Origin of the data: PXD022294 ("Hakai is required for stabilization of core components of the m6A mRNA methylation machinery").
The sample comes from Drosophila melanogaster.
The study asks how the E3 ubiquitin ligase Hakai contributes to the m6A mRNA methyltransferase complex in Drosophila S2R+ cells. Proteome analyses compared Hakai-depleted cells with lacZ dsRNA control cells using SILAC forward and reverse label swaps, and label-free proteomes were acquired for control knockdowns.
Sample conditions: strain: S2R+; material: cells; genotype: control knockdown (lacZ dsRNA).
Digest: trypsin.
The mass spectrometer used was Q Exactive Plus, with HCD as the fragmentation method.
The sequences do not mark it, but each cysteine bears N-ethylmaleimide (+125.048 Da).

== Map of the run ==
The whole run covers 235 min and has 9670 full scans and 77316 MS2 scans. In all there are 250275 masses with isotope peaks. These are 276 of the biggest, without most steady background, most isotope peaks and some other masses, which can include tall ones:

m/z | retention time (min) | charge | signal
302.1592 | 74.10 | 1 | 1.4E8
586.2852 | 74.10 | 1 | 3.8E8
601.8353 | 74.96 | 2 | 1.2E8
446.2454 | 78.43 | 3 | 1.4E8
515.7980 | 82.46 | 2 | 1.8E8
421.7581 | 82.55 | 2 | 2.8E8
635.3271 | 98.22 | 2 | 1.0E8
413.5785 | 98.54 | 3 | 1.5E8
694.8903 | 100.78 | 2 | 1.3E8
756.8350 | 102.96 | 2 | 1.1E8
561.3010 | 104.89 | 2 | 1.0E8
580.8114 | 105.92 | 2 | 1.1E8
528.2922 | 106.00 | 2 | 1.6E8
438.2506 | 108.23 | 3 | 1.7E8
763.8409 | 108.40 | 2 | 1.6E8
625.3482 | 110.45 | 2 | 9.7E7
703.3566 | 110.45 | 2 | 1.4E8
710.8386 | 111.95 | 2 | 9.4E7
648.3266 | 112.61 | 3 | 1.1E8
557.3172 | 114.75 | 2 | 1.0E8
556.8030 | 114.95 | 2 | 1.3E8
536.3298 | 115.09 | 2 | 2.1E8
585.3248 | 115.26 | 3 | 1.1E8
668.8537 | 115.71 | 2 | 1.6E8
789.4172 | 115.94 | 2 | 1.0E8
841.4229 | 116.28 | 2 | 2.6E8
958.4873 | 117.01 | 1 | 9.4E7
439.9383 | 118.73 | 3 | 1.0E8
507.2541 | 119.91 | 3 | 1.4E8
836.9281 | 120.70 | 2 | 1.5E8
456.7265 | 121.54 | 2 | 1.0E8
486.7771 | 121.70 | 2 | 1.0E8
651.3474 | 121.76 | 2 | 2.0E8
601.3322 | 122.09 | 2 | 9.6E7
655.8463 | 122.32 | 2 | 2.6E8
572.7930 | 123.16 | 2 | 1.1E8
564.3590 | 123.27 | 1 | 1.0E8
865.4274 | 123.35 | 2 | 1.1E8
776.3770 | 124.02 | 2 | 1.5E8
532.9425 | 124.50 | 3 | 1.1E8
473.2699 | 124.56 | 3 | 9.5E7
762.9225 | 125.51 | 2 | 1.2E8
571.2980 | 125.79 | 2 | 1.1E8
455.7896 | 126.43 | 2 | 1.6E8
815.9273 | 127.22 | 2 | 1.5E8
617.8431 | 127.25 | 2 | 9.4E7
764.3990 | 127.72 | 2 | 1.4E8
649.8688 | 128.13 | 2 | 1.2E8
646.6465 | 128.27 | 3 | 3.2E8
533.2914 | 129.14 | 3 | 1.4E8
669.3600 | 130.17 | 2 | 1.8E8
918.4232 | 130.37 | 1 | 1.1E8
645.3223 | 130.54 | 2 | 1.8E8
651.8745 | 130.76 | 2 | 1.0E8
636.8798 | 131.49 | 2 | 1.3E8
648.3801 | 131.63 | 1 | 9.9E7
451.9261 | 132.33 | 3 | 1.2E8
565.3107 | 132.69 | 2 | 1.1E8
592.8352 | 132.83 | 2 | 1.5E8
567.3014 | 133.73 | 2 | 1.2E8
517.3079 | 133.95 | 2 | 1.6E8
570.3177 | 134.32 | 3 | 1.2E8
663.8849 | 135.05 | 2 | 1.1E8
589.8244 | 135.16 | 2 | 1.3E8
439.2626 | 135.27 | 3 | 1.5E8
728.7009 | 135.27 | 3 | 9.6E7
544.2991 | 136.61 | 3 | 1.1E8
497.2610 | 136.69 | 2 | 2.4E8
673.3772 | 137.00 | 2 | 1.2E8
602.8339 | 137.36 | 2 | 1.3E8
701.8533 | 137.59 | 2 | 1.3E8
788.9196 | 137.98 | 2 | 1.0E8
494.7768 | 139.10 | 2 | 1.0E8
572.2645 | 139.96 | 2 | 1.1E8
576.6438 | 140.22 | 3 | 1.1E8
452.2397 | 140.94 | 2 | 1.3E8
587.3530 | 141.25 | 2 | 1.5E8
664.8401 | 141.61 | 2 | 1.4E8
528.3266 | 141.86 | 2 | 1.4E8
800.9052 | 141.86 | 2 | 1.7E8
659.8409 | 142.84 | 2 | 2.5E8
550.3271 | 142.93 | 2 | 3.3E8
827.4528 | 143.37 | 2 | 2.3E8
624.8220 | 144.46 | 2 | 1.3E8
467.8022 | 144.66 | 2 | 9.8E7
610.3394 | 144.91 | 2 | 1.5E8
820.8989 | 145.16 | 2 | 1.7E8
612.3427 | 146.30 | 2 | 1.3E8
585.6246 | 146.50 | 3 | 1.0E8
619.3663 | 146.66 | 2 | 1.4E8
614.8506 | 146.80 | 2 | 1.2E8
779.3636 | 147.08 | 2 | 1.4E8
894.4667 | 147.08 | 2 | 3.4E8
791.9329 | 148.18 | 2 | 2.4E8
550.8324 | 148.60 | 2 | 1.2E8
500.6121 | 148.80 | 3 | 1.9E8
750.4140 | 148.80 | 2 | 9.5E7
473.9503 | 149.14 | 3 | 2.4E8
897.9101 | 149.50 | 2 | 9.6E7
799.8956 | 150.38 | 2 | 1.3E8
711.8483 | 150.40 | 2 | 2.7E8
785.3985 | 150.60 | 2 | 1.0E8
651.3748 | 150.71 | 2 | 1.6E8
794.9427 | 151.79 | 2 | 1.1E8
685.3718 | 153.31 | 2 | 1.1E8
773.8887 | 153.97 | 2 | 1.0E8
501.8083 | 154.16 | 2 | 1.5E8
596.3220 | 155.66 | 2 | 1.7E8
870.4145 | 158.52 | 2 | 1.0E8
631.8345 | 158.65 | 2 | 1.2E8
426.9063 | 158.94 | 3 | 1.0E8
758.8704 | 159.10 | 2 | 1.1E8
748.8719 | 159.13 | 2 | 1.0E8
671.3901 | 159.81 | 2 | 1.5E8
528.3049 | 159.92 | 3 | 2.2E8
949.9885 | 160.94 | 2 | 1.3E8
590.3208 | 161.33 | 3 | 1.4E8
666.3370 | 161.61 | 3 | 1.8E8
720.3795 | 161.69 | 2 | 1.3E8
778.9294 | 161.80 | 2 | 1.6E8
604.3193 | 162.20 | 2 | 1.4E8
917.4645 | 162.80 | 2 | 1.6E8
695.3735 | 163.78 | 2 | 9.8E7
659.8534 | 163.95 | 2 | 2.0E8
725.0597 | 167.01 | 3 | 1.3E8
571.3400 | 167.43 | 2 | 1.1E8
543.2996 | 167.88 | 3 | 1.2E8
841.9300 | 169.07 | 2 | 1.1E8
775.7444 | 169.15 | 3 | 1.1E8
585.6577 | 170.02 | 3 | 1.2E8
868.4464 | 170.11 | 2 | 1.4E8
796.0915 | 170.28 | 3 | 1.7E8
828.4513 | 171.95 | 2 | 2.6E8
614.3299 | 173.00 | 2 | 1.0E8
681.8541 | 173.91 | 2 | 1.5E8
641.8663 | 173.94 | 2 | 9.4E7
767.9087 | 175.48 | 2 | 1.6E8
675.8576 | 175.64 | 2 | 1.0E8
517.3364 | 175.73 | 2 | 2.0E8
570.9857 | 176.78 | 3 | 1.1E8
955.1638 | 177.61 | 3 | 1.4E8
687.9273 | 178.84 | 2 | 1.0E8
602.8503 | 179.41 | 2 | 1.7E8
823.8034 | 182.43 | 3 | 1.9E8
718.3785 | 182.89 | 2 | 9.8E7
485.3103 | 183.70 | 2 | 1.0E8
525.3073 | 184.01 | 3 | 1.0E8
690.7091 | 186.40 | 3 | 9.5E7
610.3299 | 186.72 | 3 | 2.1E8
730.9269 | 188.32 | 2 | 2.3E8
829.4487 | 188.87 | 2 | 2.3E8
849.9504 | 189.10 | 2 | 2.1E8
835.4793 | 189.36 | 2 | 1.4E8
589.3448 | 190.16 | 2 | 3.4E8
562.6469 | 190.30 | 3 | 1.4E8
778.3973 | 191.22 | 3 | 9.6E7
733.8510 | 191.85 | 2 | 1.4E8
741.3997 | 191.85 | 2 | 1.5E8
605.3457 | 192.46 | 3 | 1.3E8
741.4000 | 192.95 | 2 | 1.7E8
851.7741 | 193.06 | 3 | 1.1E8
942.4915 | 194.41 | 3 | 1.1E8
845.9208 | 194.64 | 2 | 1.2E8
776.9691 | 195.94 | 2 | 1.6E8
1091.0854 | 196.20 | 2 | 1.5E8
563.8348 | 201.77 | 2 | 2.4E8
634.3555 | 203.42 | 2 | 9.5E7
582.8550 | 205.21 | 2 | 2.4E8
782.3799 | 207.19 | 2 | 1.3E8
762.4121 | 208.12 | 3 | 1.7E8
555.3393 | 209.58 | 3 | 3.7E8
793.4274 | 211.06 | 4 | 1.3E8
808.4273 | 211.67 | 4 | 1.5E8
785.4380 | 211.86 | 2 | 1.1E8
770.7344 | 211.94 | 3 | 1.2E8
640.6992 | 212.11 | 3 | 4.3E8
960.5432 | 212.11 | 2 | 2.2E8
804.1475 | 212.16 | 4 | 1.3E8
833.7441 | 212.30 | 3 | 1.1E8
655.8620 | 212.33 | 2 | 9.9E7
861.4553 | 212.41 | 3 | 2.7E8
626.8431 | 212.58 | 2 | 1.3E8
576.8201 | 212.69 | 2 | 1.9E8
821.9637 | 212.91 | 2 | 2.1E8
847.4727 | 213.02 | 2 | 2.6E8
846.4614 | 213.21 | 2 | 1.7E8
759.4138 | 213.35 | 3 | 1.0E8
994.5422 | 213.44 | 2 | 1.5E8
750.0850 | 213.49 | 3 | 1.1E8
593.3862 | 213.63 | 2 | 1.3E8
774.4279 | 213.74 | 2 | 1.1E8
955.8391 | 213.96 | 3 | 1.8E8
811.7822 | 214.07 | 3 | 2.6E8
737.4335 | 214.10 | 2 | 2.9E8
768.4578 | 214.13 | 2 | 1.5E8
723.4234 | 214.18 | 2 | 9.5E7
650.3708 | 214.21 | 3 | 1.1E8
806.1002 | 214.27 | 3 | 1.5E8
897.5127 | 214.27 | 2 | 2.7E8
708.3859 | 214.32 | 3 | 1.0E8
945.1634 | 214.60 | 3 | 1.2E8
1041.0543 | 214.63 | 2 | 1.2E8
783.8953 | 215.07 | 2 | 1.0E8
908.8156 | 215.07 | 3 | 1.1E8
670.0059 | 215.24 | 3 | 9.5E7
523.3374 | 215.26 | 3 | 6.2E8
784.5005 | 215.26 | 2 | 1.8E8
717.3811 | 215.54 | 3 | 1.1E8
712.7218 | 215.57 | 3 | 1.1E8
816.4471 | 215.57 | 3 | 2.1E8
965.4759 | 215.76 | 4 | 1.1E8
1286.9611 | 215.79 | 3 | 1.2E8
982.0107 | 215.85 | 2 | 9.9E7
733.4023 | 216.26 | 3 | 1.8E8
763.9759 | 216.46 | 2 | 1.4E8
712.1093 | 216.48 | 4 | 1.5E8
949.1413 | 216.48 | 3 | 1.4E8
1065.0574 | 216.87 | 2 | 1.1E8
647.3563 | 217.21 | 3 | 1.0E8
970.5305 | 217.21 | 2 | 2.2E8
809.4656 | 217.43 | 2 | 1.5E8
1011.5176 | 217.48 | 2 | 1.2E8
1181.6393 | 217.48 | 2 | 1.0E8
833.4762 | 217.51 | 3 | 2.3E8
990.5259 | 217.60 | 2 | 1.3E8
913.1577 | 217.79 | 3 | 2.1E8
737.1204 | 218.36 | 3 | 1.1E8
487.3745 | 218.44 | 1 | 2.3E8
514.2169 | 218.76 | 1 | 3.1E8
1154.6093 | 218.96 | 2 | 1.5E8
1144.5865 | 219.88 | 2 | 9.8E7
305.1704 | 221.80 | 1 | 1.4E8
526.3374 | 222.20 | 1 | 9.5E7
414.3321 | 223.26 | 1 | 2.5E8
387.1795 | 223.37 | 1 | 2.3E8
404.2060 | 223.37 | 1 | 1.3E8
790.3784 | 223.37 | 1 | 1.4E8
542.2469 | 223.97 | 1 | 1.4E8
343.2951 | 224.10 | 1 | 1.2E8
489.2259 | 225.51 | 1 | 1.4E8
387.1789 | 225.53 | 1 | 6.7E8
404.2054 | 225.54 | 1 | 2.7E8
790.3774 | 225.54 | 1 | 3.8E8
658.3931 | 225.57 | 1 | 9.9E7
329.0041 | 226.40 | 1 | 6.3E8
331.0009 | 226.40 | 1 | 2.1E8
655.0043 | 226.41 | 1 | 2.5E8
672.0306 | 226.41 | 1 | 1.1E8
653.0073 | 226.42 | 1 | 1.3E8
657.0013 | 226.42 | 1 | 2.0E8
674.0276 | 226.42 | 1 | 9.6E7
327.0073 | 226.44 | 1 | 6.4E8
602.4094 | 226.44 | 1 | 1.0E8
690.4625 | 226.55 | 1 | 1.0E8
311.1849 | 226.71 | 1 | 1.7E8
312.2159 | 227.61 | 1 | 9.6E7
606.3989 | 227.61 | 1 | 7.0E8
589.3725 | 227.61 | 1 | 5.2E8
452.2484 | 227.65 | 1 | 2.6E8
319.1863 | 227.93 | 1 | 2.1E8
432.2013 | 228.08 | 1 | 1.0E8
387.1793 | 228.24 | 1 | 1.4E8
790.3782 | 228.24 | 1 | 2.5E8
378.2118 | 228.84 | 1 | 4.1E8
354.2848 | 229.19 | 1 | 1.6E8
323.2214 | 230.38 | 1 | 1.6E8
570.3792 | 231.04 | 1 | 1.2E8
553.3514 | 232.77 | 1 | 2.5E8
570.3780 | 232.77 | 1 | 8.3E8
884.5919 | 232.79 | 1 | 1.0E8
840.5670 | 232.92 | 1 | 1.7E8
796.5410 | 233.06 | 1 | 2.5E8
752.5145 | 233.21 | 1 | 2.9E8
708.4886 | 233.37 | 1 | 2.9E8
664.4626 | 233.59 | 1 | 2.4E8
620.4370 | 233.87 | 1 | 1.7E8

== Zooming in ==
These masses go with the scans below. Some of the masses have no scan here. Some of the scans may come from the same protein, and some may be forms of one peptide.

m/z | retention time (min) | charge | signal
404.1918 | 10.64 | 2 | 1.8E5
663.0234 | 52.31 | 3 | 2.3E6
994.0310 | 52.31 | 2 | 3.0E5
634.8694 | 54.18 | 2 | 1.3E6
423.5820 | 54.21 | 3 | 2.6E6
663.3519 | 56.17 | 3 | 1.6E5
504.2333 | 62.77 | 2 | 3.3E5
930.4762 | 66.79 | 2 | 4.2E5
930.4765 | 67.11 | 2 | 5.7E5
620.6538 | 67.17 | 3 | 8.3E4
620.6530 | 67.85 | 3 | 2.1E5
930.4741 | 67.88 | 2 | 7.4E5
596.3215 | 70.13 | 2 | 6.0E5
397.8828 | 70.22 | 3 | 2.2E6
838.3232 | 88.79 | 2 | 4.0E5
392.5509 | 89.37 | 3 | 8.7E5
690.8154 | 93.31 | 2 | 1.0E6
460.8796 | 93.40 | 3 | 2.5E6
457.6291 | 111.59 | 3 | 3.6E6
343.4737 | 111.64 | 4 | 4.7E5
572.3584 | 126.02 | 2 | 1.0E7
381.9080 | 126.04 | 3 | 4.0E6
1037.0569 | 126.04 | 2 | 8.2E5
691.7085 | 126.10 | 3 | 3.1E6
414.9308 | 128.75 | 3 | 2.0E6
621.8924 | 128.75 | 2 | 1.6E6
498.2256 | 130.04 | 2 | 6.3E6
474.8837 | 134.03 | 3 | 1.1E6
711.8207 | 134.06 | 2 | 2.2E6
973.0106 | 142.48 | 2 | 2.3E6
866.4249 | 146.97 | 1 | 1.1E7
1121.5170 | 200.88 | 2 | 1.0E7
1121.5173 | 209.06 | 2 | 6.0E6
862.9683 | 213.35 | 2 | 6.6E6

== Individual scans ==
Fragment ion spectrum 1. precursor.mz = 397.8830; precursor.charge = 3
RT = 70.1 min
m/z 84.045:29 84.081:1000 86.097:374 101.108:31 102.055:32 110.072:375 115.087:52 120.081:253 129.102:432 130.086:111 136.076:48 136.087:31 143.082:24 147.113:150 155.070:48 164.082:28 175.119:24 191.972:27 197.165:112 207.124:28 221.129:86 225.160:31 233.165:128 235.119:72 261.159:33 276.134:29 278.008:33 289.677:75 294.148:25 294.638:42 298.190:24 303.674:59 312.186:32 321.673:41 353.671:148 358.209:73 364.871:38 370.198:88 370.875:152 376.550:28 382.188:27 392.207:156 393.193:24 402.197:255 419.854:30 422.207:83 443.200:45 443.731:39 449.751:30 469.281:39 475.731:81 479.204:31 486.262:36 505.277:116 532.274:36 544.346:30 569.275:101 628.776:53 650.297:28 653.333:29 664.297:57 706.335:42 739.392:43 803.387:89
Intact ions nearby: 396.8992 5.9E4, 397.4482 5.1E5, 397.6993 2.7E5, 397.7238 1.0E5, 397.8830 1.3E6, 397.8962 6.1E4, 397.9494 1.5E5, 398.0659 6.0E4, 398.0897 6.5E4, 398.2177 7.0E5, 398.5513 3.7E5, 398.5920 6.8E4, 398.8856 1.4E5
Fragment matches:
147.11 → y1
294.15 → y2
422.21 → y4
569.28 → y5
706.34 → y6
353.67 → y6^2+
803.39 → y7
402.20 → y7^2+
475.73 → y8^2+
532.27 → y9^2+
312.19 → b5^2+
449.75 → b8^2+
129.10 → y1-H2O
130.09 → y1-NH3
358.21 → y4-CH4SO
505.28 → y5-CH4SO
321.67 → y6-CH4SO^2+
739.39 → y7-CH4SO
370.20 → y7-CH4SO^2+
443.73 → y8-CH4SO^2+
225.16 → b2-NH3
469.28 → b4-NH3
303.67 → b5-NH3^2+
101.11 → a1
376.55 → precursor-CH4SO^3+
392.21 → precursor-NH3^3+
207.12 → internal-PH-CO
233.17 → internal-IF-CO
235.12 → internal-PH
261.16 → internal-IF
276.13 → internal-FGA
382.19 → internal-FPH
84.08 → imm(K-NH3)
86.10 → imm(L/I)
110.07 → imm(H)
120.08 → imm(F)
Candidate: KIFPHFGAM(ox)K, 99%
Protein: LD15904p (pzg, Q9VP57)

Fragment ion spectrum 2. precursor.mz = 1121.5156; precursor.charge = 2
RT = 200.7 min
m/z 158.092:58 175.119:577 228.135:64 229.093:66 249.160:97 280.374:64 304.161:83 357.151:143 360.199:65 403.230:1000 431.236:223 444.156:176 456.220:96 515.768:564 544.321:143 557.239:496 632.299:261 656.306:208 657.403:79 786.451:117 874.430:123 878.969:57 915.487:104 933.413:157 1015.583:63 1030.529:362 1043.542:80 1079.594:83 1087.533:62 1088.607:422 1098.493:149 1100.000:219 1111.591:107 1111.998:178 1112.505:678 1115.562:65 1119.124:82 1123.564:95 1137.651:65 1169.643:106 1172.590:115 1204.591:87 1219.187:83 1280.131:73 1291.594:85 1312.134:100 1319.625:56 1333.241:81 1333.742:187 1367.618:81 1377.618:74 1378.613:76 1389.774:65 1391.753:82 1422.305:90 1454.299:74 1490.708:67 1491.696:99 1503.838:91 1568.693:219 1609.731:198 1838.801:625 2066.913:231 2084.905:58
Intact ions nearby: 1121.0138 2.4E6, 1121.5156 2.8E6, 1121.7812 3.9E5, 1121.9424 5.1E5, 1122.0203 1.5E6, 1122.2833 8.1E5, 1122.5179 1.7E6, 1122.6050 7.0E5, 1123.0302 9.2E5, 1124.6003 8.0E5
Fragment matches:
175.12 → y1
304.16 → y2
403.23 → y3
632.30 → y5
874.43 → y7
1030.53 → y8
515.77 → y8^2+
444.16 → b3
557.24 → b4
656.31 → b5
933.41 → b7
1609.73 → b12
1838.80 → b14
2066.91 → b16
158.09 → y1-NH3
1291.59 → y10-NH3
1568.69 → y12-NH3
1112.51 → precursor-NH3^2+
228.14 → internal-NL
Candidate: CTNLVNYYDRLENDVER with an M+1 precursor, 99%
Protein: LD15904p (pzg, Q9VP57)

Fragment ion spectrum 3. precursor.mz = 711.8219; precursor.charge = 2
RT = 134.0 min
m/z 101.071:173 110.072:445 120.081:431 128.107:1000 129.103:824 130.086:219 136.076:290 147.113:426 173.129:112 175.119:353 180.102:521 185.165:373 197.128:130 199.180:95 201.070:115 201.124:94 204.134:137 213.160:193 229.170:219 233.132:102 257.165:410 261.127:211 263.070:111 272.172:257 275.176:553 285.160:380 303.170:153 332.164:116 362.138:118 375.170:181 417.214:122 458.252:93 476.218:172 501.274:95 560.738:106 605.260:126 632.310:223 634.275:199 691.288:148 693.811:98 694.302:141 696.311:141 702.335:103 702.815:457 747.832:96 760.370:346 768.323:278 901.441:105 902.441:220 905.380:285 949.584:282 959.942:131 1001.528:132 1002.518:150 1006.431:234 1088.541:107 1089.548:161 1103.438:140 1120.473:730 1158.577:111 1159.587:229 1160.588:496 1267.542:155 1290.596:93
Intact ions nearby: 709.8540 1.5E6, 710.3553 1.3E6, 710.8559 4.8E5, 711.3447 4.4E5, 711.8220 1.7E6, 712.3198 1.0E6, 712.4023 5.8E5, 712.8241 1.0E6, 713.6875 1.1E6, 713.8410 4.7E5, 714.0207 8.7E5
Fragment matches:
147.11 → y1
375.17 → y2
476.22 → y3
605.26 → y4
768.32 → y5
905.38 → y6
1006.43 → y7
1120.47 → y8
560.74 → y8^2+
1267.54 → y9
634.28 → y9^2+
303.17 → b2
417.21 → b3
129.10 → y1-H2O
130.09 → y1-NH3
1103.44 → y8-NH3
285.16 → b2-H2O
128.11 → a1
275.18 → a2
702.82 → precursor-H2O^2+
110.07 → imm(H)
120.08 → imm(F)
136.08 → imm(Y)
Candidate: (ac)-LFNTHYETCK, 85%
Protein: LD15904p (pzg, Q9VP57)

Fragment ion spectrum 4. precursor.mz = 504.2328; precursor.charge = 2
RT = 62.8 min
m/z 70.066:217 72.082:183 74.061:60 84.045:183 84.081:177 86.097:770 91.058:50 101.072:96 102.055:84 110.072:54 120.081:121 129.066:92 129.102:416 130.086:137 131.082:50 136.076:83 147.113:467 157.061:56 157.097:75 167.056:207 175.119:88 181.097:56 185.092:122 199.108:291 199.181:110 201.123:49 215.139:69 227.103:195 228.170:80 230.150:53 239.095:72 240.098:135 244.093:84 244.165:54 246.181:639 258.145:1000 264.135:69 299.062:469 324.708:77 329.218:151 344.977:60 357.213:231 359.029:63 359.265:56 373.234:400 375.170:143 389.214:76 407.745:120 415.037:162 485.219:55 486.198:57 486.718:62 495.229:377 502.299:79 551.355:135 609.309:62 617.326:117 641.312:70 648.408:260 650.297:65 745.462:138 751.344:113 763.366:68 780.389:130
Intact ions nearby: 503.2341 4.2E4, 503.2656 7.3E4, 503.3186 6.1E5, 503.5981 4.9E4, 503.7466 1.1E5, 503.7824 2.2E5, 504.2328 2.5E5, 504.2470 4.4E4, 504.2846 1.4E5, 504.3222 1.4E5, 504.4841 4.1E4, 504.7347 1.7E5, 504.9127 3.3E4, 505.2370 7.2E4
Fragment matches:
147.11 → y1
375.17 → y2
650.30 → y4
751.34 → y5
129.10 → y1-H2O
130.09 → y1-NH3
485.22 → y3-H2O
486.20 → y3-NH3
240.10 → b2-NH3
101.07 → a1
495.23 → precursor-H2O^2+
74.06 → imm(T)
84.05 → imm(Q-NH3)
84.08 → imm(K-NH3)
120.08 → imm(F)
Candidate: QQTFQCK, 85%
Protein: LD15904p (pzg, Q9VP57)

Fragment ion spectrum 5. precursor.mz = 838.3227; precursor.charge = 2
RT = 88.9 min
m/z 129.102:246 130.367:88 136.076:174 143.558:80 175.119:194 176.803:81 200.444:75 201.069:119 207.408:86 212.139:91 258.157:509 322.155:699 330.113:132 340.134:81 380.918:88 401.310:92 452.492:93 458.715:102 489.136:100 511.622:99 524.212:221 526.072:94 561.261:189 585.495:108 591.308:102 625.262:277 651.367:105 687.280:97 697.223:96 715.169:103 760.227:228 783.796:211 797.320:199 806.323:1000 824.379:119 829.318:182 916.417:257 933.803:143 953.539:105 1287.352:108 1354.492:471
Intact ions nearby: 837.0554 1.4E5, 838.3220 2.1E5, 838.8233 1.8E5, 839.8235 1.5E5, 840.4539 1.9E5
Fragment matches:
175.12 → y1
322.16 → y2
524.21 → y4
625.26 → y5
916.42 → y7
458.72 → y7^2+
330.11 → b2
760.23 → b5
1354.49 → b10
258.16 → y2-CH4SO
561.26 → y5-CH4SO
201.07 → a1
806.32 → precursor-CH4SO^2+
829.32 → precursor-H2O^2+
136.08 → imm(Y)
Candidate: CTSCDYKTSDM(ox)R, 85%
Protein: LD15904p (pzg, Q9VP57)

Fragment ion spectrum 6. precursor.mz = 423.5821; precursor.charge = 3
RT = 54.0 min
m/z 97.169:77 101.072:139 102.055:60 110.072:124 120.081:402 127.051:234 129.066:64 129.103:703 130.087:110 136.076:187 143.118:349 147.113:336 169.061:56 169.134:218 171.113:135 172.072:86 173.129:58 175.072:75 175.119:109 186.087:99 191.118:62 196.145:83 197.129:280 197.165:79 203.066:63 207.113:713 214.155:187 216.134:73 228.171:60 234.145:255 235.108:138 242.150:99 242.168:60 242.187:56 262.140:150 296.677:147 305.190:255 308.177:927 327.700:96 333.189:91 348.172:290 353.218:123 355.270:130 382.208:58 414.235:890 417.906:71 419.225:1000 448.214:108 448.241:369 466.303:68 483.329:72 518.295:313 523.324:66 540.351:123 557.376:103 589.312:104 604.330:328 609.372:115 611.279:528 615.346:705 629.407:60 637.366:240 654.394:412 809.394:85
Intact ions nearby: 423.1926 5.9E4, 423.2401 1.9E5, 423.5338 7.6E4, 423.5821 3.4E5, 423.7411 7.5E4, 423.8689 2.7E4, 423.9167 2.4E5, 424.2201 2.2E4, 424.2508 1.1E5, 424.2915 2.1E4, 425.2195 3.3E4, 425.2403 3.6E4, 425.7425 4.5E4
Fragment matches:
147.11 → y1
234.15 → y2
419.23 → y4
518.30 → y5
615.35 → y6
308.18 → y6^2+
242.19 → b2
355.27 → b3
483.33 → b4
242.17 → b4^2+
540.35 → b5
654.39 → b6
327.70 → b6^2+
129.10 → y1-H2O
130.09 → y1-NH3
216.13 → y2-H2O
169.13 → b3-H2O^2+
466.30 → b4-NH3
523.32 → b5-NH3
637.37 → b6-NH3
417.91 → precursor-NH3^3+
382.21 → internal-PVGQ
101.07 → imm(Q)
Candidate: KLLQGNPVGQSK, 99%
Protein: LD15904p (pzg, Q9VP57)

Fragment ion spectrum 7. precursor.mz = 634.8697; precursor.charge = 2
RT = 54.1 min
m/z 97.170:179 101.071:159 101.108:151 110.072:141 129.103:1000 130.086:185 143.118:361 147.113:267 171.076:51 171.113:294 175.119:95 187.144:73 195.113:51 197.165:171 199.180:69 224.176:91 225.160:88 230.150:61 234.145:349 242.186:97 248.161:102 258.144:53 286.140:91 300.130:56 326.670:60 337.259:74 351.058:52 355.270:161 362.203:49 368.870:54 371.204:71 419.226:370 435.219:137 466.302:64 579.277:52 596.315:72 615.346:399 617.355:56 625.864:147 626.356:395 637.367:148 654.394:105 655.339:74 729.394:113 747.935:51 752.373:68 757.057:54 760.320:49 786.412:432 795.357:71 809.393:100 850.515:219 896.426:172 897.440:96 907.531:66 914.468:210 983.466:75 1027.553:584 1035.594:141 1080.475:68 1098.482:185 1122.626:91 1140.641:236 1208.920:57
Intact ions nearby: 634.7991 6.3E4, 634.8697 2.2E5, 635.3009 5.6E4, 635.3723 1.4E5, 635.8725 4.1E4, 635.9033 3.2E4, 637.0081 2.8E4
The same neutral mass as scan 6, in a different charge state and at about the same time. Recurring here: that scan's b2, b3, b6, y1, y2, y4 and y6.
Fragment matches:
147.11 → y1
234.15 → y2
362.20 → y3
419.23 → y4
615.35 → y6
729.39 → y7
786.41 → y8
914.47 → y9
1027.55 → y10
1140.64 → y11
242.19 → b2
355.27 → b3
654.39 → b6
850.52 → b8
907.53 → b9
1035.59 → b10
1122.63 → b11
129.10 → y1-H2O
130.09 → y1-NH3
897.44 → y9-NH3
224.18 → b2-H2O
225.16 → b2-NH3
337.26 → b3-H2O
466.30 → b4-NH3
637.37 → b6-NH3
101.11 → a1
625.86 → precursor-H2O^2+
626.36 → precursor-NH3^2+
300.13 → internal-QGN
101.07 → imm(Q)
Candidate: KLLQGNPVGQSK, 99%
Protein: LD15904p (pzg, Q9VP57)

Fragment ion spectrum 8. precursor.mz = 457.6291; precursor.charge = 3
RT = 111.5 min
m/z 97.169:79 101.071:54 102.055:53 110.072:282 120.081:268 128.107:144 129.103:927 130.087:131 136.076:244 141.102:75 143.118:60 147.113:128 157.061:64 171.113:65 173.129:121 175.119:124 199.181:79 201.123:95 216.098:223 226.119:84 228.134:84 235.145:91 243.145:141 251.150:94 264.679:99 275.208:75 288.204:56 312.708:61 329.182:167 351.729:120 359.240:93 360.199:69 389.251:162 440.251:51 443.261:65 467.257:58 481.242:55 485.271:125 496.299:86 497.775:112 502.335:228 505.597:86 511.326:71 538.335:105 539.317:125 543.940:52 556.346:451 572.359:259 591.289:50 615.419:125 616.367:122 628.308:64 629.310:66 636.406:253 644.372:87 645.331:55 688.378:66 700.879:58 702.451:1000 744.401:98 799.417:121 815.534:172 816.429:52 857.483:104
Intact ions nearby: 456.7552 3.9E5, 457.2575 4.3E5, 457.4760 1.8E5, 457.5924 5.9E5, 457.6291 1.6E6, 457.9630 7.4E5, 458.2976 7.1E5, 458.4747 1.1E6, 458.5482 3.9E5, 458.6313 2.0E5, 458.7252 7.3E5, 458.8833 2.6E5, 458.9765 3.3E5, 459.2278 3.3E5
Fragment matches:
147.11 → y1
275.21 → y2
389.25 → y3
502.34 → y4
615.42 → y5
702.45 → y6
351.73 → y6^2+
815.53 → y7
572.36 → y10^2+
636.41 → y11^2+
443.26 → b4
556.35 → b5
129.10 → y1-H2O
130.09 → y1-NH3
538.34 → b5-H2O
539.32 → b5-NH3
329.18 → internal-TNL
Candidate: VKTNLISLLNKK, 99%
Protein: LD15904p (pzg, Q9VP57)

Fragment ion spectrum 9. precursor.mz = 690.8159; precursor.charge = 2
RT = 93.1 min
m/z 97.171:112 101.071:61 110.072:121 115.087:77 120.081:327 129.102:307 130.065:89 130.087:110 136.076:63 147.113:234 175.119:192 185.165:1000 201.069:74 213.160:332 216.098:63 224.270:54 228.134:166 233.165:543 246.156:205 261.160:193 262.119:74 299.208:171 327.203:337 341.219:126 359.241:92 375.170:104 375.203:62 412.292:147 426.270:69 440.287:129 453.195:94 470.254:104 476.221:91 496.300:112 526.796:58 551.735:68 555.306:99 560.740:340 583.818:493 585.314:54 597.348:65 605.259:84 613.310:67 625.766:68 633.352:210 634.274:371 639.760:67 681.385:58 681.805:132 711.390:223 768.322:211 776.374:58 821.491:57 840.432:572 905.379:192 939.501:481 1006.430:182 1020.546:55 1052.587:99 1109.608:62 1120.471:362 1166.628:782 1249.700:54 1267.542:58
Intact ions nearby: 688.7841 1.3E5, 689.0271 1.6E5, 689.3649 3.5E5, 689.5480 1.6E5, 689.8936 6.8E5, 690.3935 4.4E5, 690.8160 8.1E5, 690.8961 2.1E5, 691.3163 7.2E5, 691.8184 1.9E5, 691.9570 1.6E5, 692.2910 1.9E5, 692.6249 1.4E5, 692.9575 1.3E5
Against scan 3, the neutral mass is about 42.01 Da lighter. Shared peaks include that scan's y4, y5, y6, y7, y8, y8^2+, y9 and y9^2+. Moved by the same mass: scan 3's b2 to 261.16, b3 to 375.20.
Fragment matches:
147.11 → y1
375.17 → y2
476.22 → y3
605.26 → y4
768.32 → y5
905.38 → y6
453.20 → y6^2+
1006.43 → y7
1120.47 → y8
560.74 → y8^2+
1267.54 → y9
634.27 → y9^2+
261.16 → b2
375.20 → b3
613.31 → b5
776.37 → b6
129.10 → y1-H2O
130.09 → y1-NH3
551.74 → y8-H2O^2+
625.77 → y9-NH3^2+
233.17 → a2
585.31 → a5
681.81 → precursor-H2O^2+
110.07 → imm(H)
120.08 → imm(F)
136.08 → imm(Y)
Candidate: LFNTHYETCK, 99%
Protein: LD15904p (pzg, Q9VP57)

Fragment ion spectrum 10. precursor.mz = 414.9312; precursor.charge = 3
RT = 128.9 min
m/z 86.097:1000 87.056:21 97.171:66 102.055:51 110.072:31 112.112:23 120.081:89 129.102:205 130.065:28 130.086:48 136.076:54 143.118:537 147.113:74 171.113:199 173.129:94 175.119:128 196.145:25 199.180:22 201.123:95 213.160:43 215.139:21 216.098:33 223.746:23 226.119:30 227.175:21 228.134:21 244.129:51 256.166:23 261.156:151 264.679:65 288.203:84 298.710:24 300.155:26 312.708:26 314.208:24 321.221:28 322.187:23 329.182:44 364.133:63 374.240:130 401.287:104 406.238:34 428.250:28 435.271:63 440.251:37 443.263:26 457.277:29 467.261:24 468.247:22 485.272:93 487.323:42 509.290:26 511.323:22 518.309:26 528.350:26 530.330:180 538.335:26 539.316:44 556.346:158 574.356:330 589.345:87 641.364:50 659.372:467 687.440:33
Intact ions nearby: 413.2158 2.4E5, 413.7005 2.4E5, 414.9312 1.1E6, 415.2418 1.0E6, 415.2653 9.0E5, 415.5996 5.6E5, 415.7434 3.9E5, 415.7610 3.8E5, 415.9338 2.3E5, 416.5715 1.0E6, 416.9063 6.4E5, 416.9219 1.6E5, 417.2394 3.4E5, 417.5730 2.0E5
Relative to scan 8, this peptide measures about 128.09 Da lighter. The peaks in common include that scan's b4, b5 and y1. Shifted by that mass: that scan's y3 to 261.16 (y2 here), y4 to 374.24 (y3 here), y5 to 487.32 (y4 here), y6 to 574.36 (y5 here), y7 to 687.44 (y6 here).
Fragment matches:
147.11 → y1
261.16 → y2
374.24 → y3
487.32 → y4
574.36 → y5
687.44 → y6
443.26 → b4
556.35 → b5
129.10 → y1-H2O
130.09 → y1-NH3
244.13 → y2-NH3
538.34 → b5-H2O
539.32 → b5-NH3
528.35 → a5
314.21 → internal-LIS
329.18 → internal-TNL
428.25 → internal-NLIS
457.28 → internal-KTNL
86.10 → imm(L/I)
87.06 → imm(N)
Candidate: VKTNLISLLNK, 99%
Protein: LD15904p (pzg, Q9VP57)

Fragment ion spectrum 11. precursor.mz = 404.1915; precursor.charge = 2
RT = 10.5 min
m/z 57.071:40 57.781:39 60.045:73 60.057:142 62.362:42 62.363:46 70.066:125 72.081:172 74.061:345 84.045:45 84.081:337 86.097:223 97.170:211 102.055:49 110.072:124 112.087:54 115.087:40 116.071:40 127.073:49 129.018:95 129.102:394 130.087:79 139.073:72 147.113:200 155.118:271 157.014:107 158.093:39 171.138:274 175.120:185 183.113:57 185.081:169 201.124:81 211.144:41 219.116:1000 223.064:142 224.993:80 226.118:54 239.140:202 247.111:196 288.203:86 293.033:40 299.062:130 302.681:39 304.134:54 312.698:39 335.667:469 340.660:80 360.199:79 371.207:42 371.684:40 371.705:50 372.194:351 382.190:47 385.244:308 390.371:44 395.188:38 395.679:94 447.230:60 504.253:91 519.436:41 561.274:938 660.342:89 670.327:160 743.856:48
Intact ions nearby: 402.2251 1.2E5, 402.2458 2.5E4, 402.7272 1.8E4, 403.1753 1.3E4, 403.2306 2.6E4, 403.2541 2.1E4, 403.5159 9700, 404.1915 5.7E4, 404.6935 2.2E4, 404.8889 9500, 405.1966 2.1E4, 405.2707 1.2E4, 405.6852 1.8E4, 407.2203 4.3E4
Fragment matches:
175.12 → y1
360.20 → y3
447.23 → y4
504.25 → y5
561.27 → y6
660.34 → y7
247.11 → b2
304.13 → b3
158.09 → y1-NH3
183.11 → b2-CH4SO
219.12 → a2
372.19 → precursor-CH4SO^2+
395.19 → precursor-H2O^2+
395.68 → precursor-NH3^2+
60.05 → imm(S)
72.08 → imm(V)
112.09 → imm(R-NH3)
Candidate: M(ox)VGGSANR, 99%
Protein: LD15904p (pzg, Q9VP57)

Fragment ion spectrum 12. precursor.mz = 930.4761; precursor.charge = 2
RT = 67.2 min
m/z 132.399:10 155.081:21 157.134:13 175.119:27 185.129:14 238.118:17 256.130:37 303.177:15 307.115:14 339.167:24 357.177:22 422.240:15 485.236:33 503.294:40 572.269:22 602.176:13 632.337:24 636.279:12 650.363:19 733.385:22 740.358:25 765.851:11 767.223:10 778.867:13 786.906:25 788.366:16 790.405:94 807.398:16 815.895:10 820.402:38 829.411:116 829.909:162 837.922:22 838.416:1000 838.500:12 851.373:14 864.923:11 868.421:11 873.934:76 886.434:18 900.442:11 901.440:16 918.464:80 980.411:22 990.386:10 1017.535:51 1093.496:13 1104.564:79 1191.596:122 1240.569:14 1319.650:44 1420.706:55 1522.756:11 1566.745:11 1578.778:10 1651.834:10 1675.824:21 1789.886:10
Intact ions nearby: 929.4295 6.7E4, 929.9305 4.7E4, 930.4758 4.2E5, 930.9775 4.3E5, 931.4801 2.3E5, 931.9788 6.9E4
Fragment matches:
175.12 → y1
303.18 → y2
503.29 → y4
632.34 → y5
733.39 → y6
790.41 → y7
918.46 → y8
1017.54 → y9
1104.56 → y10
1191.60 → y11
1319.65 → y12
1420.71 → y13
1578.78 → y15
1675.82 → y16
838.42 → y16^2+
873.93 → y17^2+
185.13 → b2
901.44 → y8-NH3
829.41 → y16-H2O^2+
829.91 → y16-NH3^2+
864.92 → y17-H2O^2+
422.24 → b5-H2O
157.13 → a2
155.08 → internal-PG
238.12 → internal-PGT-H2O
256.13 → internal-PGT
357.18 → internal-PGTT
485.24 → internal-PGTTQ
572.27 → internal-PGTTQS
Candidate: IAPGTTQSSVQGTQ(deam)TVQR, 98%
Protein: LD15904p (pzg, Q9VP57)

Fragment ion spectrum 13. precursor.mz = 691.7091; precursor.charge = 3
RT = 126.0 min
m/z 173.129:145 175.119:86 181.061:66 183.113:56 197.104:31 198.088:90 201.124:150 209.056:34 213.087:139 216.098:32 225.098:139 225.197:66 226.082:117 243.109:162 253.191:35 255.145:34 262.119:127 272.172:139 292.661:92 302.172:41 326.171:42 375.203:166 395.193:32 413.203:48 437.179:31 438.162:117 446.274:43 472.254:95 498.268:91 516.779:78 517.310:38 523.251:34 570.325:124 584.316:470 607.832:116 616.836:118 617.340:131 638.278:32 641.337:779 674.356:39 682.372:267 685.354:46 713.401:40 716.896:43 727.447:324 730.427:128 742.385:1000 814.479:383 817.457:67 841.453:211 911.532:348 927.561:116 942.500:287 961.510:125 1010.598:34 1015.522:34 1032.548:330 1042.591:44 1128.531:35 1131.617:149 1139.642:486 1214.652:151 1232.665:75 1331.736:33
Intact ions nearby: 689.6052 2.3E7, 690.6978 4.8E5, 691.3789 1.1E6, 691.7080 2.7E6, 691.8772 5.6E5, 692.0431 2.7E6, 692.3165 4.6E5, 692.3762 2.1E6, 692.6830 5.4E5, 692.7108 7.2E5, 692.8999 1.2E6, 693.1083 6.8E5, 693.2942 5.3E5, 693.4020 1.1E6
Fragment matches:
175.12 → y1
272.17 → y2
584.32 → y5
292.66 → y5^2+
641.34 → y6
742.39 → y7
841.45 → y8
942.50 → y9
617.34 → b5
730.43 → b6
817.46 → b7
961.51 → b9
1032.55 → b10
516.78 → b10^2+
1131.62 → b11
1232.67 → b12
616.84 → b12^2+
1331.74 → b13
716.90 → b14^2+
255.15 → y2-NH3
713.40 → b6-NH3
472.25 → b9-H2O^2+
1015.52 → b10-NH3
1214.65 → b12-H2O
607.83 → b12-H2O^2+
173.13 → internal-LS-CO
183.11 → internal-LS-H2O
198.09 → internal-SQ-H2O
201.12 → internal-LS
216.10 → internal-SQ
262.12 → internal-FN
302.17 → internal-TVT
Candidate: KFNNLLSSGAVTVTGPSQPR, 99%
Protein: LD15904p (pzg, Q9VP57)

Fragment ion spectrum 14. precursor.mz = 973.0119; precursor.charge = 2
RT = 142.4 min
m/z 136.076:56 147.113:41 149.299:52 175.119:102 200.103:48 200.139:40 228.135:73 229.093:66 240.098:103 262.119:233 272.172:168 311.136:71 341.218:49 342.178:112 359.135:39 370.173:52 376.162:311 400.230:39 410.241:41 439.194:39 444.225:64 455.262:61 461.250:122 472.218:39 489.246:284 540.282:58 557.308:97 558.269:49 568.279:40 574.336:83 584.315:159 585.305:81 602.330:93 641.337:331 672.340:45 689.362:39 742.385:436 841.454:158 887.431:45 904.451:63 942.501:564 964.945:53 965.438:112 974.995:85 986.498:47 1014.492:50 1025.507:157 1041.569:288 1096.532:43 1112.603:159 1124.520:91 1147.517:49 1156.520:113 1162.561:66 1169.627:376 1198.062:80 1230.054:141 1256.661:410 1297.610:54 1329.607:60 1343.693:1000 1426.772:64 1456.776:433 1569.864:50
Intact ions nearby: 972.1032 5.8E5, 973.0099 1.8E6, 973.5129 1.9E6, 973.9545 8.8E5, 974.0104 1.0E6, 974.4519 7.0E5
Compared with scan 13, the neutral mass is about 128.10 Da lighter. Shared peaks include scan 13's y1, y2, y5, y6, y7, y8 and y9. Moved by the same mass: that scan's b5 to 489.25 (b4 here), b6 to 602.33 (b5 here), b7 to 689.36 (b6 here), b10 to 904.45 (b9 here).
Fragment matches:
175.12 → y1
272.17 → y2
400.23 → y3
584.32 → y5
641.34 → y6
742.39 → y7
841.45 → y8
942.50 → y9
1041.57 → y10
1112.60 → y11
1169.63 → y12
1256.66 → y13
1343.69 → y14
1456.78 → y15
1569.86 → y16
262.12 → b2
376.16 → b3
489.25 → b4
602.33 → b5
689.36 → b6
904.45 → b9
359.14 → b3-NH3
472.22 → b4-NH3
585.31 → b5-NH3
887.43 → b9-NH3
986.50 → b10-NH3
461.25 → a4
574.34 → a5
200.14 → internal-NL-CO
228.14 → internal-NL
229.09 → internal-NN
341.22 → internal-NLL
342.18 → internal-NNL
370.17 → internal-GPSQ
455.26 → internal-NNLL
Candidate: FNNLLSSGAVTVTGPSQPR, 99%
Protein: LD15904p (pzg, Q9VP57)

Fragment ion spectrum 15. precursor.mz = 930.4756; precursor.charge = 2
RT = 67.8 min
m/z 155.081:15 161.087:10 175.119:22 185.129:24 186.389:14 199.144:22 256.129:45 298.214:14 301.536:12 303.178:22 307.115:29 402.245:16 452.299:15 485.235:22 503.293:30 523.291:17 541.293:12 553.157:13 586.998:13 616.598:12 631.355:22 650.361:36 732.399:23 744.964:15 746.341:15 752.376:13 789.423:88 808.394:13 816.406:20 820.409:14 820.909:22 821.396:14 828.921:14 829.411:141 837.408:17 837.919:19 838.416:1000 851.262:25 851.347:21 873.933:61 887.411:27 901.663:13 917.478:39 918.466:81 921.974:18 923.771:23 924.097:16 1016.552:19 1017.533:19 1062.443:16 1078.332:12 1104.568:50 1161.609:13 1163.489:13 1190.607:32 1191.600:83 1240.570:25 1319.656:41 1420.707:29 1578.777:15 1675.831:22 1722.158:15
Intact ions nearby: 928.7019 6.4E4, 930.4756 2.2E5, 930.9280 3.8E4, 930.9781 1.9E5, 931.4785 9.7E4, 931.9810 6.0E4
Same precursor as scan 12. A modification may sit on another residue here, which would move the fragments between the two sites. Recurring here: scan 12's y10, y11, y12, y13, y15, y16, y16^2+ and y17^2+.
Fragment matches:
175.12 → y1
303.18 → y2
402.25 → y3
503.29 → y4
631.36 → y5
732.40 → y6
789.42 → y7
918.47 → y8
1017.53 → y9
1104.57 → y10
1191.60 → y11
1319.66 → y12
1420.71 → y13
1578.78 → y15
1675.83 → y16
838.42 → y16^2+
873.93 → y17^2+
185.13 → b2
541.29 → b6
752.38 → y14-H2O^2+
829.41 → y16-H2O^2+
523.29 → b6-H2O
921.97 → precursor-NH3^2+
155.08 → internal-PG
256.13 → internal-PGT
485.24 → internal-PGTTQ
Candidate: IAPGTTQSSVQ(deam)GTQTVQR, 98%
Protein: LD15904p (pzg, Q9VP57)

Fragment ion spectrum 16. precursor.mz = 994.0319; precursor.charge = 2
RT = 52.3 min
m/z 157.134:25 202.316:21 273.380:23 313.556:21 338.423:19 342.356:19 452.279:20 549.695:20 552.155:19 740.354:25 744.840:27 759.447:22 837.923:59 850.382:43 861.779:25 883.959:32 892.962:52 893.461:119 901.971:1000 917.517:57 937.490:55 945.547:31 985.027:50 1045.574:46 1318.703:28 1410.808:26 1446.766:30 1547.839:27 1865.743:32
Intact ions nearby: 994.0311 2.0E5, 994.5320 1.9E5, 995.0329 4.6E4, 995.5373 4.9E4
Against scan 12, the neutral mass is about 127.11 Da heavier. Shifted by that mass: scan 12's y5 to 759.45 (y6 here), y7 to 917.52 (y8 here), y8 to 1045.57 (y9 here), y11 to 1318.70 (y12 here), y12 to 1446.77 (y13 here).
Fragment matches:
759.45 → y6
917.52 → y8
1045.57 → y9
1318.70 → y12
1446.77 → y13
901.97 → y17^2+
937.49 → y18^2+
892.96 → y17-H2O^2+
893.46 → y17-NH3^2+
157.13 → a2
985.03 → precursor-H2O^2+
Candidate: IAPGTTQSSVQGTQTVQRK, 90%
Protein: LD15904p (pzg, Q9VP57)

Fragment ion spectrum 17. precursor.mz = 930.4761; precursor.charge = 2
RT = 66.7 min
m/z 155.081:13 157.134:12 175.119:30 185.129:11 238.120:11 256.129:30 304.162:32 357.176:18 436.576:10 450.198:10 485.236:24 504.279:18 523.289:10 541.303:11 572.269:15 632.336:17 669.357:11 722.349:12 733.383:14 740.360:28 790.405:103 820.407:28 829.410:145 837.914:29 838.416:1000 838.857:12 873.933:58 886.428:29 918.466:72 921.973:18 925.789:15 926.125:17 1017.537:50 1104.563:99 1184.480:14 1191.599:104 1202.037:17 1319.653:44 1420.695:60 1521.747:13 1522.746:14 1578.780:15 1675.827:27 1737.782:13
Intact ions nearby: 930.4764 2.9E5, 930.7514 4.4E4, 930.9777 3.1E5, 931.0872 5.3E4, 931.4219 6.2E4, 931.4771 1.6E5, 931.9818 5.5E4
The same precursor as scan 12 and at about the same time. A modification may sit on another residue here, which would move the fragments between the two sites. Shared peaks include that scan's y10, y11, y12, y13, y15, y16, y16^2+ and y17^2+.
Fragment matches:
175.12 → y1
304.16 → y2
504.28 → y4
632.34 → y5
733.38 → y6
790.41 → y7
918.47 → y8
1017.54 → y9
1104.56 → y10
1191.60 → y11
1319.65 → y12
1420.70 → y13
1521.75 → y14
1578.78 → y15
1675.83 → y16
838.42 → y16^2+
873.93 → y17^2+
185.13 → b2
541.30 → b6
669.36 → b7
829.41 → y16-H2O^2+
523.29 → b6-H2O
157.13 → a2
921.97 → precursor-NH3^2+
155.08 → internal-PG
238.12 → internal-PGT-H2O
256.13 → internal-PGT
357.18 → internal-PGTT
485.24 → internal-PGTTQ
572.27 → internal-PGTTQS
1522.75 → y14 isotope
Candidate: IAPGTTQSSVQGTQTVQ(deam)R, 99%
Protein: LD15904p (pzg, Q9VP57)

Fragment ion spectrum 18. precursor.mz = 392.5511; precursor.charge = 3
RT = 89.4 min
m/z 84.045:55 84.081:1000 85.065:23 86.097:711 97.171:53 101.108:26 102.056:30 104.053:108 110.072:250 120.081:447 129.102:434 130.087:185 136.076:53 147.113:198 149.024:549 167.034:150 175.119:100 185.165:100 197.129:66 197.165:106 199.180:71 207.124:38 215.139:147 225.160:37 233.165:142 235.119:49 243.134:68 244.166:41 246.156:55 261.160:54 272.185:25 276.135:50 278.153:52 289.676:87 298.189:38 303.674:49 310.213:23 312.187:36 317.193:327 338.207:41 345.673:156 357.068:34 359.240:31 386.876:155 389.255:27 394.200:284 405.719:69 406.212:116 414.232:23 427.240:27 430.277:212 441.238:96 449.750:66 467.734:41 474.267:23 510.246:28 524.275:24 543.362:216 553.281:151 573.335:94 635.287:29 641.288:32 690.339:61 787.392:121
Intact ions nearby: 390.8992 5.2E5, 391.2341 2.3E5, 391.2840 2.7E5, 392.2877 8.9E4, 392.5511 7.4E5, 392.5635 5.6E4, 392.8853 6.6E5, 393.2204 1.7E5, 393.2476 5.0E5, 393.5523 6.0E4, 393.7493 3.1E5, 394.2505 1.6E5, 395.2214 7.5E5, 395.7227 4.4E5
Compared with scan 1, the neutral mass is about 16.00 Da lighter. Shared peaks include scan 1's b5^2+, b8^2+ and y1. Shifted by that mass, divided by the ion's charge: scan 1's y2 to 278.15, y4 to 406.21, y5 to 553.28, y6 to 690.34, y6^2+ to 345.67.
Fragment matches:
147.11 → y1
278.15 → y2
406.21 → y4
553.28 → y5
690.34 → y6
345.67 → y6^2+
787.39 → y7
394.20 → y7^2+
467.73 → y8^2+
524.28 → y9^2+
389.26 → b3
312.19 → b5^2+
414.23 → b7^2+
449.75 → b8^2+
129.10 → y1-H2O
130.09 → y1-NH3
225.16 → b2-NH3
303.67 → b5-NH3^2+
405.72 → b7-NH3^2+
441.24 → b8-NH3^2+
101.11 → a1
386.88 → precursor-NH3^3+
207.12 → internal-PH-CO
233.17 → internal-IF-CO
235.12 → internal-PH
261.16 → internal-IF
276.14 → internal-FGA
510.25 → internal-PHFGA
641.29 → internal-PHFGAM
84.08 → imm(K-NH3)
86.10 → imm(L/I)
104.05 → imm(M)
110.07 → imm(H)
120.08 → imm(F)
Candidate: KIFPHFGAMK, 99%
Protein: LD15904p (pzg, Q9VP57)

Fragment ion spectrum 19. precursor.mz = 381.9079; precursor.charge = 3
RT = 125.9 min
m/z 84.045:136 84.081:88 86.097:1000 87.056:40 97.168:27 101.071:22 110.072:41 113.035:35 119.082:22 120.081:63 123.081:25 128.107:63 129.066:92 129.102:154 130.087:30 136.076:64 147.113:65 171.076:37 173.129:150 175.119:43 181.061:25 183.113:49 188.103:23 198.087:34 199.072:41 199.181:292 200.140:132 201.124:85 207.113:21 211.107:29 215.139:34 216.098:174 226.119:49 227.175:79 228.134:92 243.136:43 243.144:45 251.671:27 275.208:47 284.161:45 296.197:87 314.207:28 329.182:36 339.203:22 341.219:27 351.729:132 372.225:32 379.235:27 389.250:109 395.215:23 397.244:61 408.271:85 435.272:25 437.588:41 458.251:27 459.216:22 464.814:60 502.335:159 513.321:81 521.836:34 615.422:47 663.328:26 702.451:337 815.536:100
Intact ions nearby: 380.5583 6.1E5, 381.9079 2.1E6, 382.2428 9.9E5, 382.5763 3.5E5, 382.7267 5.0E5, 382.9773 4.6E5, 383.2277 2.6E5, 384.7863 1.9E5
Compared with scan 8, this peptide measures about 227.16 Da lighter. Shared peaks include scan 8's y1, y2, y3, y4, y5, y6, y6^2+ and y7. Moved by the same mass: scan 8's b4 to 216.10 (b2 here), b5 to 329.18 (b3 here).
Fragment matches:
147.11 → y1
275.21 → y2
389.25 → y3
502.34 → y4
251.67 → y4^2+
615.42 → y5
702.45 → y6
351.73 → y6^2+
815.54 → y7
408.27 → y7^2+
464.81 → y8^2+
521.84 → y9^2+
216.10 → b2
329.18 → b3
129.10 → y1-H2O
130.09 → y1-NH3
372.23 → y3-NH3
513.32 → y9-NH3^2+
198.09 → b2-H2O
199.07 → b2-NH3
188.10 → a2
173.13 → internal-IS-CO
183.11 → internal-IS-H2O
199.18 → internal-LI-CO
200.14 → internal-NL-CO
201.12 → internal-IS
227.18 → internal-LI
228.13 → internal-NL
243.14 → internal-NK
296.20 → internal-LIS-H2O
314.21 → internal-LIS
341.22 → internal-NLI
84.08 → imm(K-NH3)
86.10 → imm(L/I)
87.06 → imm(N)
Candidate: TNLISLLNKK, 99%
Protein: LD15904p (pzg, Q9VP57)

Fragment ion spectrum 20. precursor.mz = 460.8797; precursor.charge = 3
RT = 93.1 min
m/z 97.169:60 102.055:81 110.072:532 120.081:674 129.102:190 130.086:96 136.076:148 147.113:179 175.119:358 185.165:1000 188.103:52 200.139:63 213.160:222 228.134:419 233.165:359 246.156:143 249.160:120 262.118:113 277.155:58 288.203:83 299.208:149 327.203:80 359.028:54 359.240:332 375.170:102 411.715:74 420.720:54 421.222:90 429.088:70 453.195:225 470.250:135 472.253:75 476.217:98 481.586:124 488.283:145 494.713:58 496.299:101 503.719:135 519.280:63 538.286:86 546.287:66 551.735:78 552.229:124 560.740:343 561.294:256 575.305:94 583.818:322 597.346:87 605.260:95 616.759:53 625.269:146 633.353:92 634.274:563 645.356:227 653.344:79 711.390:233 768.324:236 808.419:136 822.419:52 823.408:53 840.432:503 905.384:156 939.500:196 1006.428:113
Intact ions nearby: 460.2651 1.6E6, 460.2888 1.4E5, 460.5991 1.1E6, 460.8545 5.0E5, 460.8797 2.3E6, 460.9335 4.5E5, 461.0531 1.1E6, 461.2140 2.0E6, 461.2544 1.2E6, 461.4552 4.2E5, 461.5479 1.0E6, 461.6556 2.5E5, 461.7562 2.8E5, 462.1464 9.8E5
Same neutral mass as scan 9, at another charge and at about the same time. The peaks in common include that scan's y3, y4, y5, y6, y6^2+, y7, y8^2+ and y9^2+.
Fragment matches:
147.11 → y1
375.17 → y2
476.22 → y3
605.26 → y4
768.32 → y5
905.38 → y6
453.20 → y6^2+
1006.43 → y7
503.72 → y7^2+
560.74 → y8^2+
634.27 → y9^2+
129.10 → y1-H2O
130.09 → y1-NH3
494.71 → y7-H2O^2+
551.74 → y8-H2O^2+
552.23 → y8-NH3^2+
625.27 → y9-H2O^2+
233.17 → a2
102.06 → imm(E)
110.07 → imm(H)
120.08 → imm(F)
136.08 → imm(Y)
Candidate: LFNTHYETCK, 99%
Protein: LD15904p (pzg, Q9VP57)
Apparently also in the isolation window: IVGGLVENTHIAR, charge 3, m/z 460.26; its peaks: y1 175.12, b2 213.16, y2 246.16, b4 327.20, y3 359.24, y4 496.30, y5 597.35, y6 711.39, y7 840.43, y8 939.50

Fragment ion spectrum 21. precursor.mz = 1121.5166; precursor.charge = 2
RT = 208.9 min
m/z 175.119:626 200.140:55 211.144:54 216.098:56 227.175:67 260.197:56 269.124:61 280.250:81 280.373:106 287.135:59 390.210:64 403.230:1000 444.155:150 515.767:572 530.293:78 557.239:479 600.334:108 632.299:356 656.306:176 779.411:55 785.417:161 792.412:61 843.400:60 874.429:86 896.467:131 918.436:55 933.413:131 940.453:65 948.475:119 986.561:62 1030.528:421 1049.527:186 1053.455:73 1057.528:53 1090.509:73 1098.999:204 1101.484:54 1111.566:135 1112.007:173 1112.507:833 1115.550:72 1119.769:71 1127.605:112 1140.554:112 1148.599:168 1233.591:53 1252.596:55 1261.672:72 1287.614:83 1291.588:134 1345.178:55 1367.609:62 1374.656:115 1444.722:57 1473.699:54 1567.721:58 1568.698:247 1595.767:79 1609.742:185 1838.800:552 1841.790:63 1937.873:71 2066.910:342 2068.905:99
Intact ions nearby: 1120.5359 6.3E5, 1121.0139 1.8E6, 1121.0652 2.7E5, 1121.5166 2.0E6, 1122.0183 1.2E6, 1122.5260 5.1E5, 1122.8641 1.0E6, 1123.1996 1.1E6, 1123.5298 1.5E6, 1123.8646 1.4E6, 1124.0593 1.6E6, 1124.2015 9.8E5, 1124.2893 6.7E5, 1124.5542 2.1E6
Fragment matches:
175.12 → y1
403.23 → y3
632.30 → y5
874.43 → y7
1030.53 → y8
515.77 → y8^2+
444.16 → b3
557.24 → b4
656.31 → b5
933.41 → b7
1367.61 → b10
1609.74 → b12
1838.80 → b14
1937.87 → b15
2066.91 → b16
287.14 → y2-NH3
1291.59 → y10-NH3
1567.72 → y12-H2O
1568.70 → y12-NH3
1112.01 → precursor-H2O^2+
1112.51 → precursor-NH3^2+
216.10 → internal-TN
Candidate: CTNLVNYYDRLENDVER with an M+1 precursor, 99%
Protein: LD15904p (pzg, Q9VP57)

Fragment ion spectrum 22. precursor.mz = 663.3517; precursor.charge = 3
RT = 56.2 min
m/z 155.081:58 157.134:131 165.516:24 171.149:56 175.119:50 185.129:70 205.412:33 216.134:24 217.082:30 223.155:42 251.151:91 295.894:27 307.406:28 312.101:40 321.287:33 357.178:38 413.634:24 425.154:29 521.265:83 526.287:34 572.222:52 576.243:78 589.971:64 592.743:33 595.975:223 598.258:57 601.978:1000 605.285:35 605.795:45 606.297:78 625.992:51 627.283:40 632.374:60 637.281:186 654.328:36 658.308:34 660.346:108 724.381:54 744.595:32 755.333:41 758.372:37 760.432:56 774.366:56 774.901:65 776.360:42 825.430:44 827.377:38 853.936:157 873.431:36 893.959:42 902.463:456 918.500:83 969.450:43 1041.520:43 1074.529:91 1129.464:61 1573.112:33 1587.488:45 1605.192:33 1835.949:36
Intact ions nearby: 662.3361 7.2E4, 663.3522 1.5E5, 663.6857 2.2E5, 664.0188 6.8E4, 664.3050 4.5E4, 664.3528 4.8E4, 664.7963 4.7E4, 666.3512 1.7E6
Against scan 16, the neutral mass is about 0.98 Da heavier. Moved by the same mass, divided by the ion's charge: scan 16's y6 to 760.43, y8 to 918.50, y17^2+ to 902.46.
Fragment matches:
632.37 → y5
760.43 → y6
918.50 → y8
660.35 → y12^2+
724.38 → y13^2+
774.90 → y14^2+
825.43 → y15^2+
853.94 → y16^2+
902.46 → y17^2+
601.98 → y17^3+
185.13 → b2
893.96 → y17-NH3^2+
157.13 → a2
357.18 → internal-PGTT
Candidate: IAPGTTQSSVQGTQTVQ(deam)RK, 90%
Protein: LD15904p (pzg, Q9VP57)

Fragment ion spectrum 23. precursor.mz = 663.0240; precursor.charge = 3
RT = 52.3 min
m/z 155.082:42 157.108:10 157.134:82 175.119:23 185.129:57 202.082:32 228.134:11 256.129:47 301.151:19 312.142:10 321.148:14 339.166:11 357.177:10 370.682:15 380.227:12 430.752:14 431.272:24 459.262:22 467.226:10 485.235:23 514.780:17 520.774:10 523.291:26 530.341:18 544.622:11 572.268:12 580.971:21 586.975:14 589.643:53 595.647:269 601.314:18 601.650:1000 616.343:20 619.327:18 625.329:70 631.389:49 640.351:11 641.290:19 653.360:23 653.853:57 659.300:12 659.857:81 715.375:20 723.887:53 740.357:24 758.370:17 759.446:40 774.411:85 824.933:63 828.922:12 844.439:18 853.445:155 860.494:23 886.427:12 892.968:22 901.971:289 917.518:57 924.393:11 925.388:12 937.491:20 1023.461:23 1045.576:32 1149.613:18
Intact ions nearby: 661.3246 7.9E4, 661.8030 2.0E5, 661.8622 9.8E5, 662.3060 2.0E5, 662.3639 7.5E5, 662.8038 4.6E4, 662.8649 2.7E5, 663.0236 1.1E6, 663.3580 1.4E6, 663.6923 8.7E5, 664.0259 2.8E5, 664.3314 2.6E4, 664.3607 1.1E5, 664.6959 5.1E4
The same neutral mass as scan 16, at another charge and at about the same time. Recurring here: scan 16's y6, y8, y9, y17^2+ and y18^2+.
Fragment matches:
431.27 → y3
530.34 → y4
631.39 → y5
759.45 → y6
380.23 → y6^2+
860.49 → y7
430.75 → y7^2+
917.52 → y8
459.26 → y8^2+
1045.58 → y9
523.29 → y9^2+
616.34 → y11^2+
659.86 → y12^2+
723.89 → y13^2+
774.41 → y14^2+
824.93 → y15^2+
853.45 → y16^2+
901.97 → y17^2+
601.65 → y17^3+
937.49 → y18^2+
625.33 → y18^3+
185.13 → b2
514.78 → y9-NH3^2+
715.38 → y13-NH3^2+
844.44 → y16-H2O^2+
892.97 → y17-H2O^2+
157.13 → a2
256.13 → internal-PGT
357.18 → internal-PGTT
485.24 → internal-PGTTQ
572.27 → internal-PGTTQS
Candidate: IAPGTTQSSVQGTQTVQRK, 99%
Protein: LD15904p (pzg, Q9VP57)

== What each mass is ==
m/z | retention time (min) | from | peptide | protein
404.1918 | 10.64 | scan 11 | M(ox)VGGSANR | pzg
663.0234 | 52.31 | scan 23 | IAPGTTQSSVQGTQTVQRK | pzg
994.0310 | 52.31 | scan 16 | IAPGTTQSSVQGTQTVQRK | pzg
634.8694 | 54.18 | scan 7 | KLLQGNPVGQSK | pzg
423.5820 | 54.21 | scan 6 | KLLQGNPVGQSK | pzg
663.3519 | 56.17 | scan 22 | IAPGTTQSSVQGTQTVQ(deam)RK | pzg
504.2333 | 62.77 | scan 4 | QQTFQCK | pzg
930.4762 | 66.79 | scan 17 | IAPGTTQSSVQGTQTVQ(deam)R | pzg
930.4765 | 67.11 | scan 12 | IAPGTTQSSVQGTQ(deam)TVQR | pzg
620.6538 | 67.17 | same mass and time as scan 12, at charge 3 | IAPGTTQSSVQGTQ(deam)TVQR | pzg
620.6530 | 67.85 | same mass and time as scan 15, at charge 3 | IAPGTTQSSVQ(deam)GTQTVQR | pzg
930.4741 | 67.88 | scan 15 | IAPGTTQSSVQ(deam)GTQTVQR | pzg
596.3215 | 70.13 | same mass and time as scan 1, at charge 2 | KIFPHFGAM(ox)K | pzg
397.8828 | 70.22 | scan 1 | KIFPHFGAM(ox)K | pzg
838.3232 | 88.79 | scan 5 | CTSCDYKTSDM(ox)R | pzg
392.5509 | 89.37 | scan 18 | KIFPHFGAMK | pzg
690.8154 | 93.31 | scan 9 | LFNTHYETCK | pzg
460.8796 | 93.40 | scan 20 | LFNTHYETCK | pzg
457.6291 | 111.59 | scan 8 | VKTNLISLLNKK | pzg
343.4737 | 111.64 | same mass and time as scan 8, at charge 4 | VKTNLISLLNKK | pzg
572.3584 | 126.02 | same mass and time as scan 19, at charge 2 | TNLISLLNKK | pzg
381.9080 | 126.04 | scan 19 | TNLISLLNKK | pzg
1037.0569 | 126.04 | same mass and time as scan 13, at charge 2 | KFNNLLSSGAVTVTGPSQPR | pzg
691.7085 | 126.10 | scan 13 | KFNNLLSSGAVTVTGPSQPR | pzg
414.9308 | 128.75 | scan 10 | VKTNLISLLNK | pzg
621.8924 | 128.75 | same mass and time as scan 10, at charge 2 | VKTNLISLLNK | pzg
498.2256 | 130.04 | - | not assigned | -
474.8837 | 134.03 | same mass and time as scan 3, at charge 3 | (ac)-LFNTHYETCK | pzg
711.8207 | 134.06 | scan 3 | (ac)-LFNTHYETCK | pzg
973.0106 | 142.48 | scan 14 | FNNLLSSGAVTVTGPSQPR | pzg
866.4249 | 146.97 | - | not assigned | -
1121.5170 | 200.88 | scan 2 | CTNLVNYYDRLENDVER with an M+1 precursor | pzg
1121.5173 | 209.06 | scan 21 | CTNLVNYYDRLENDVER with an M+1 precursor | pzg
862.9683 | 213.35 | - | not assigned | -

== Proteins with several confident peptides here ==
- Scans 1, 2, 3, 4, 5, 6, 7, 8, 9, 10, 11, 12, 13, 14, 15, 16, 17, 18, 19, 20, 21, 22 and 23: 14 peptides of LD15904p (pzg, Q9VP57). These scans cover residues 12-31, 134-162, 182-189, 204-234, 241-269 and 273-282 of its 996 residues.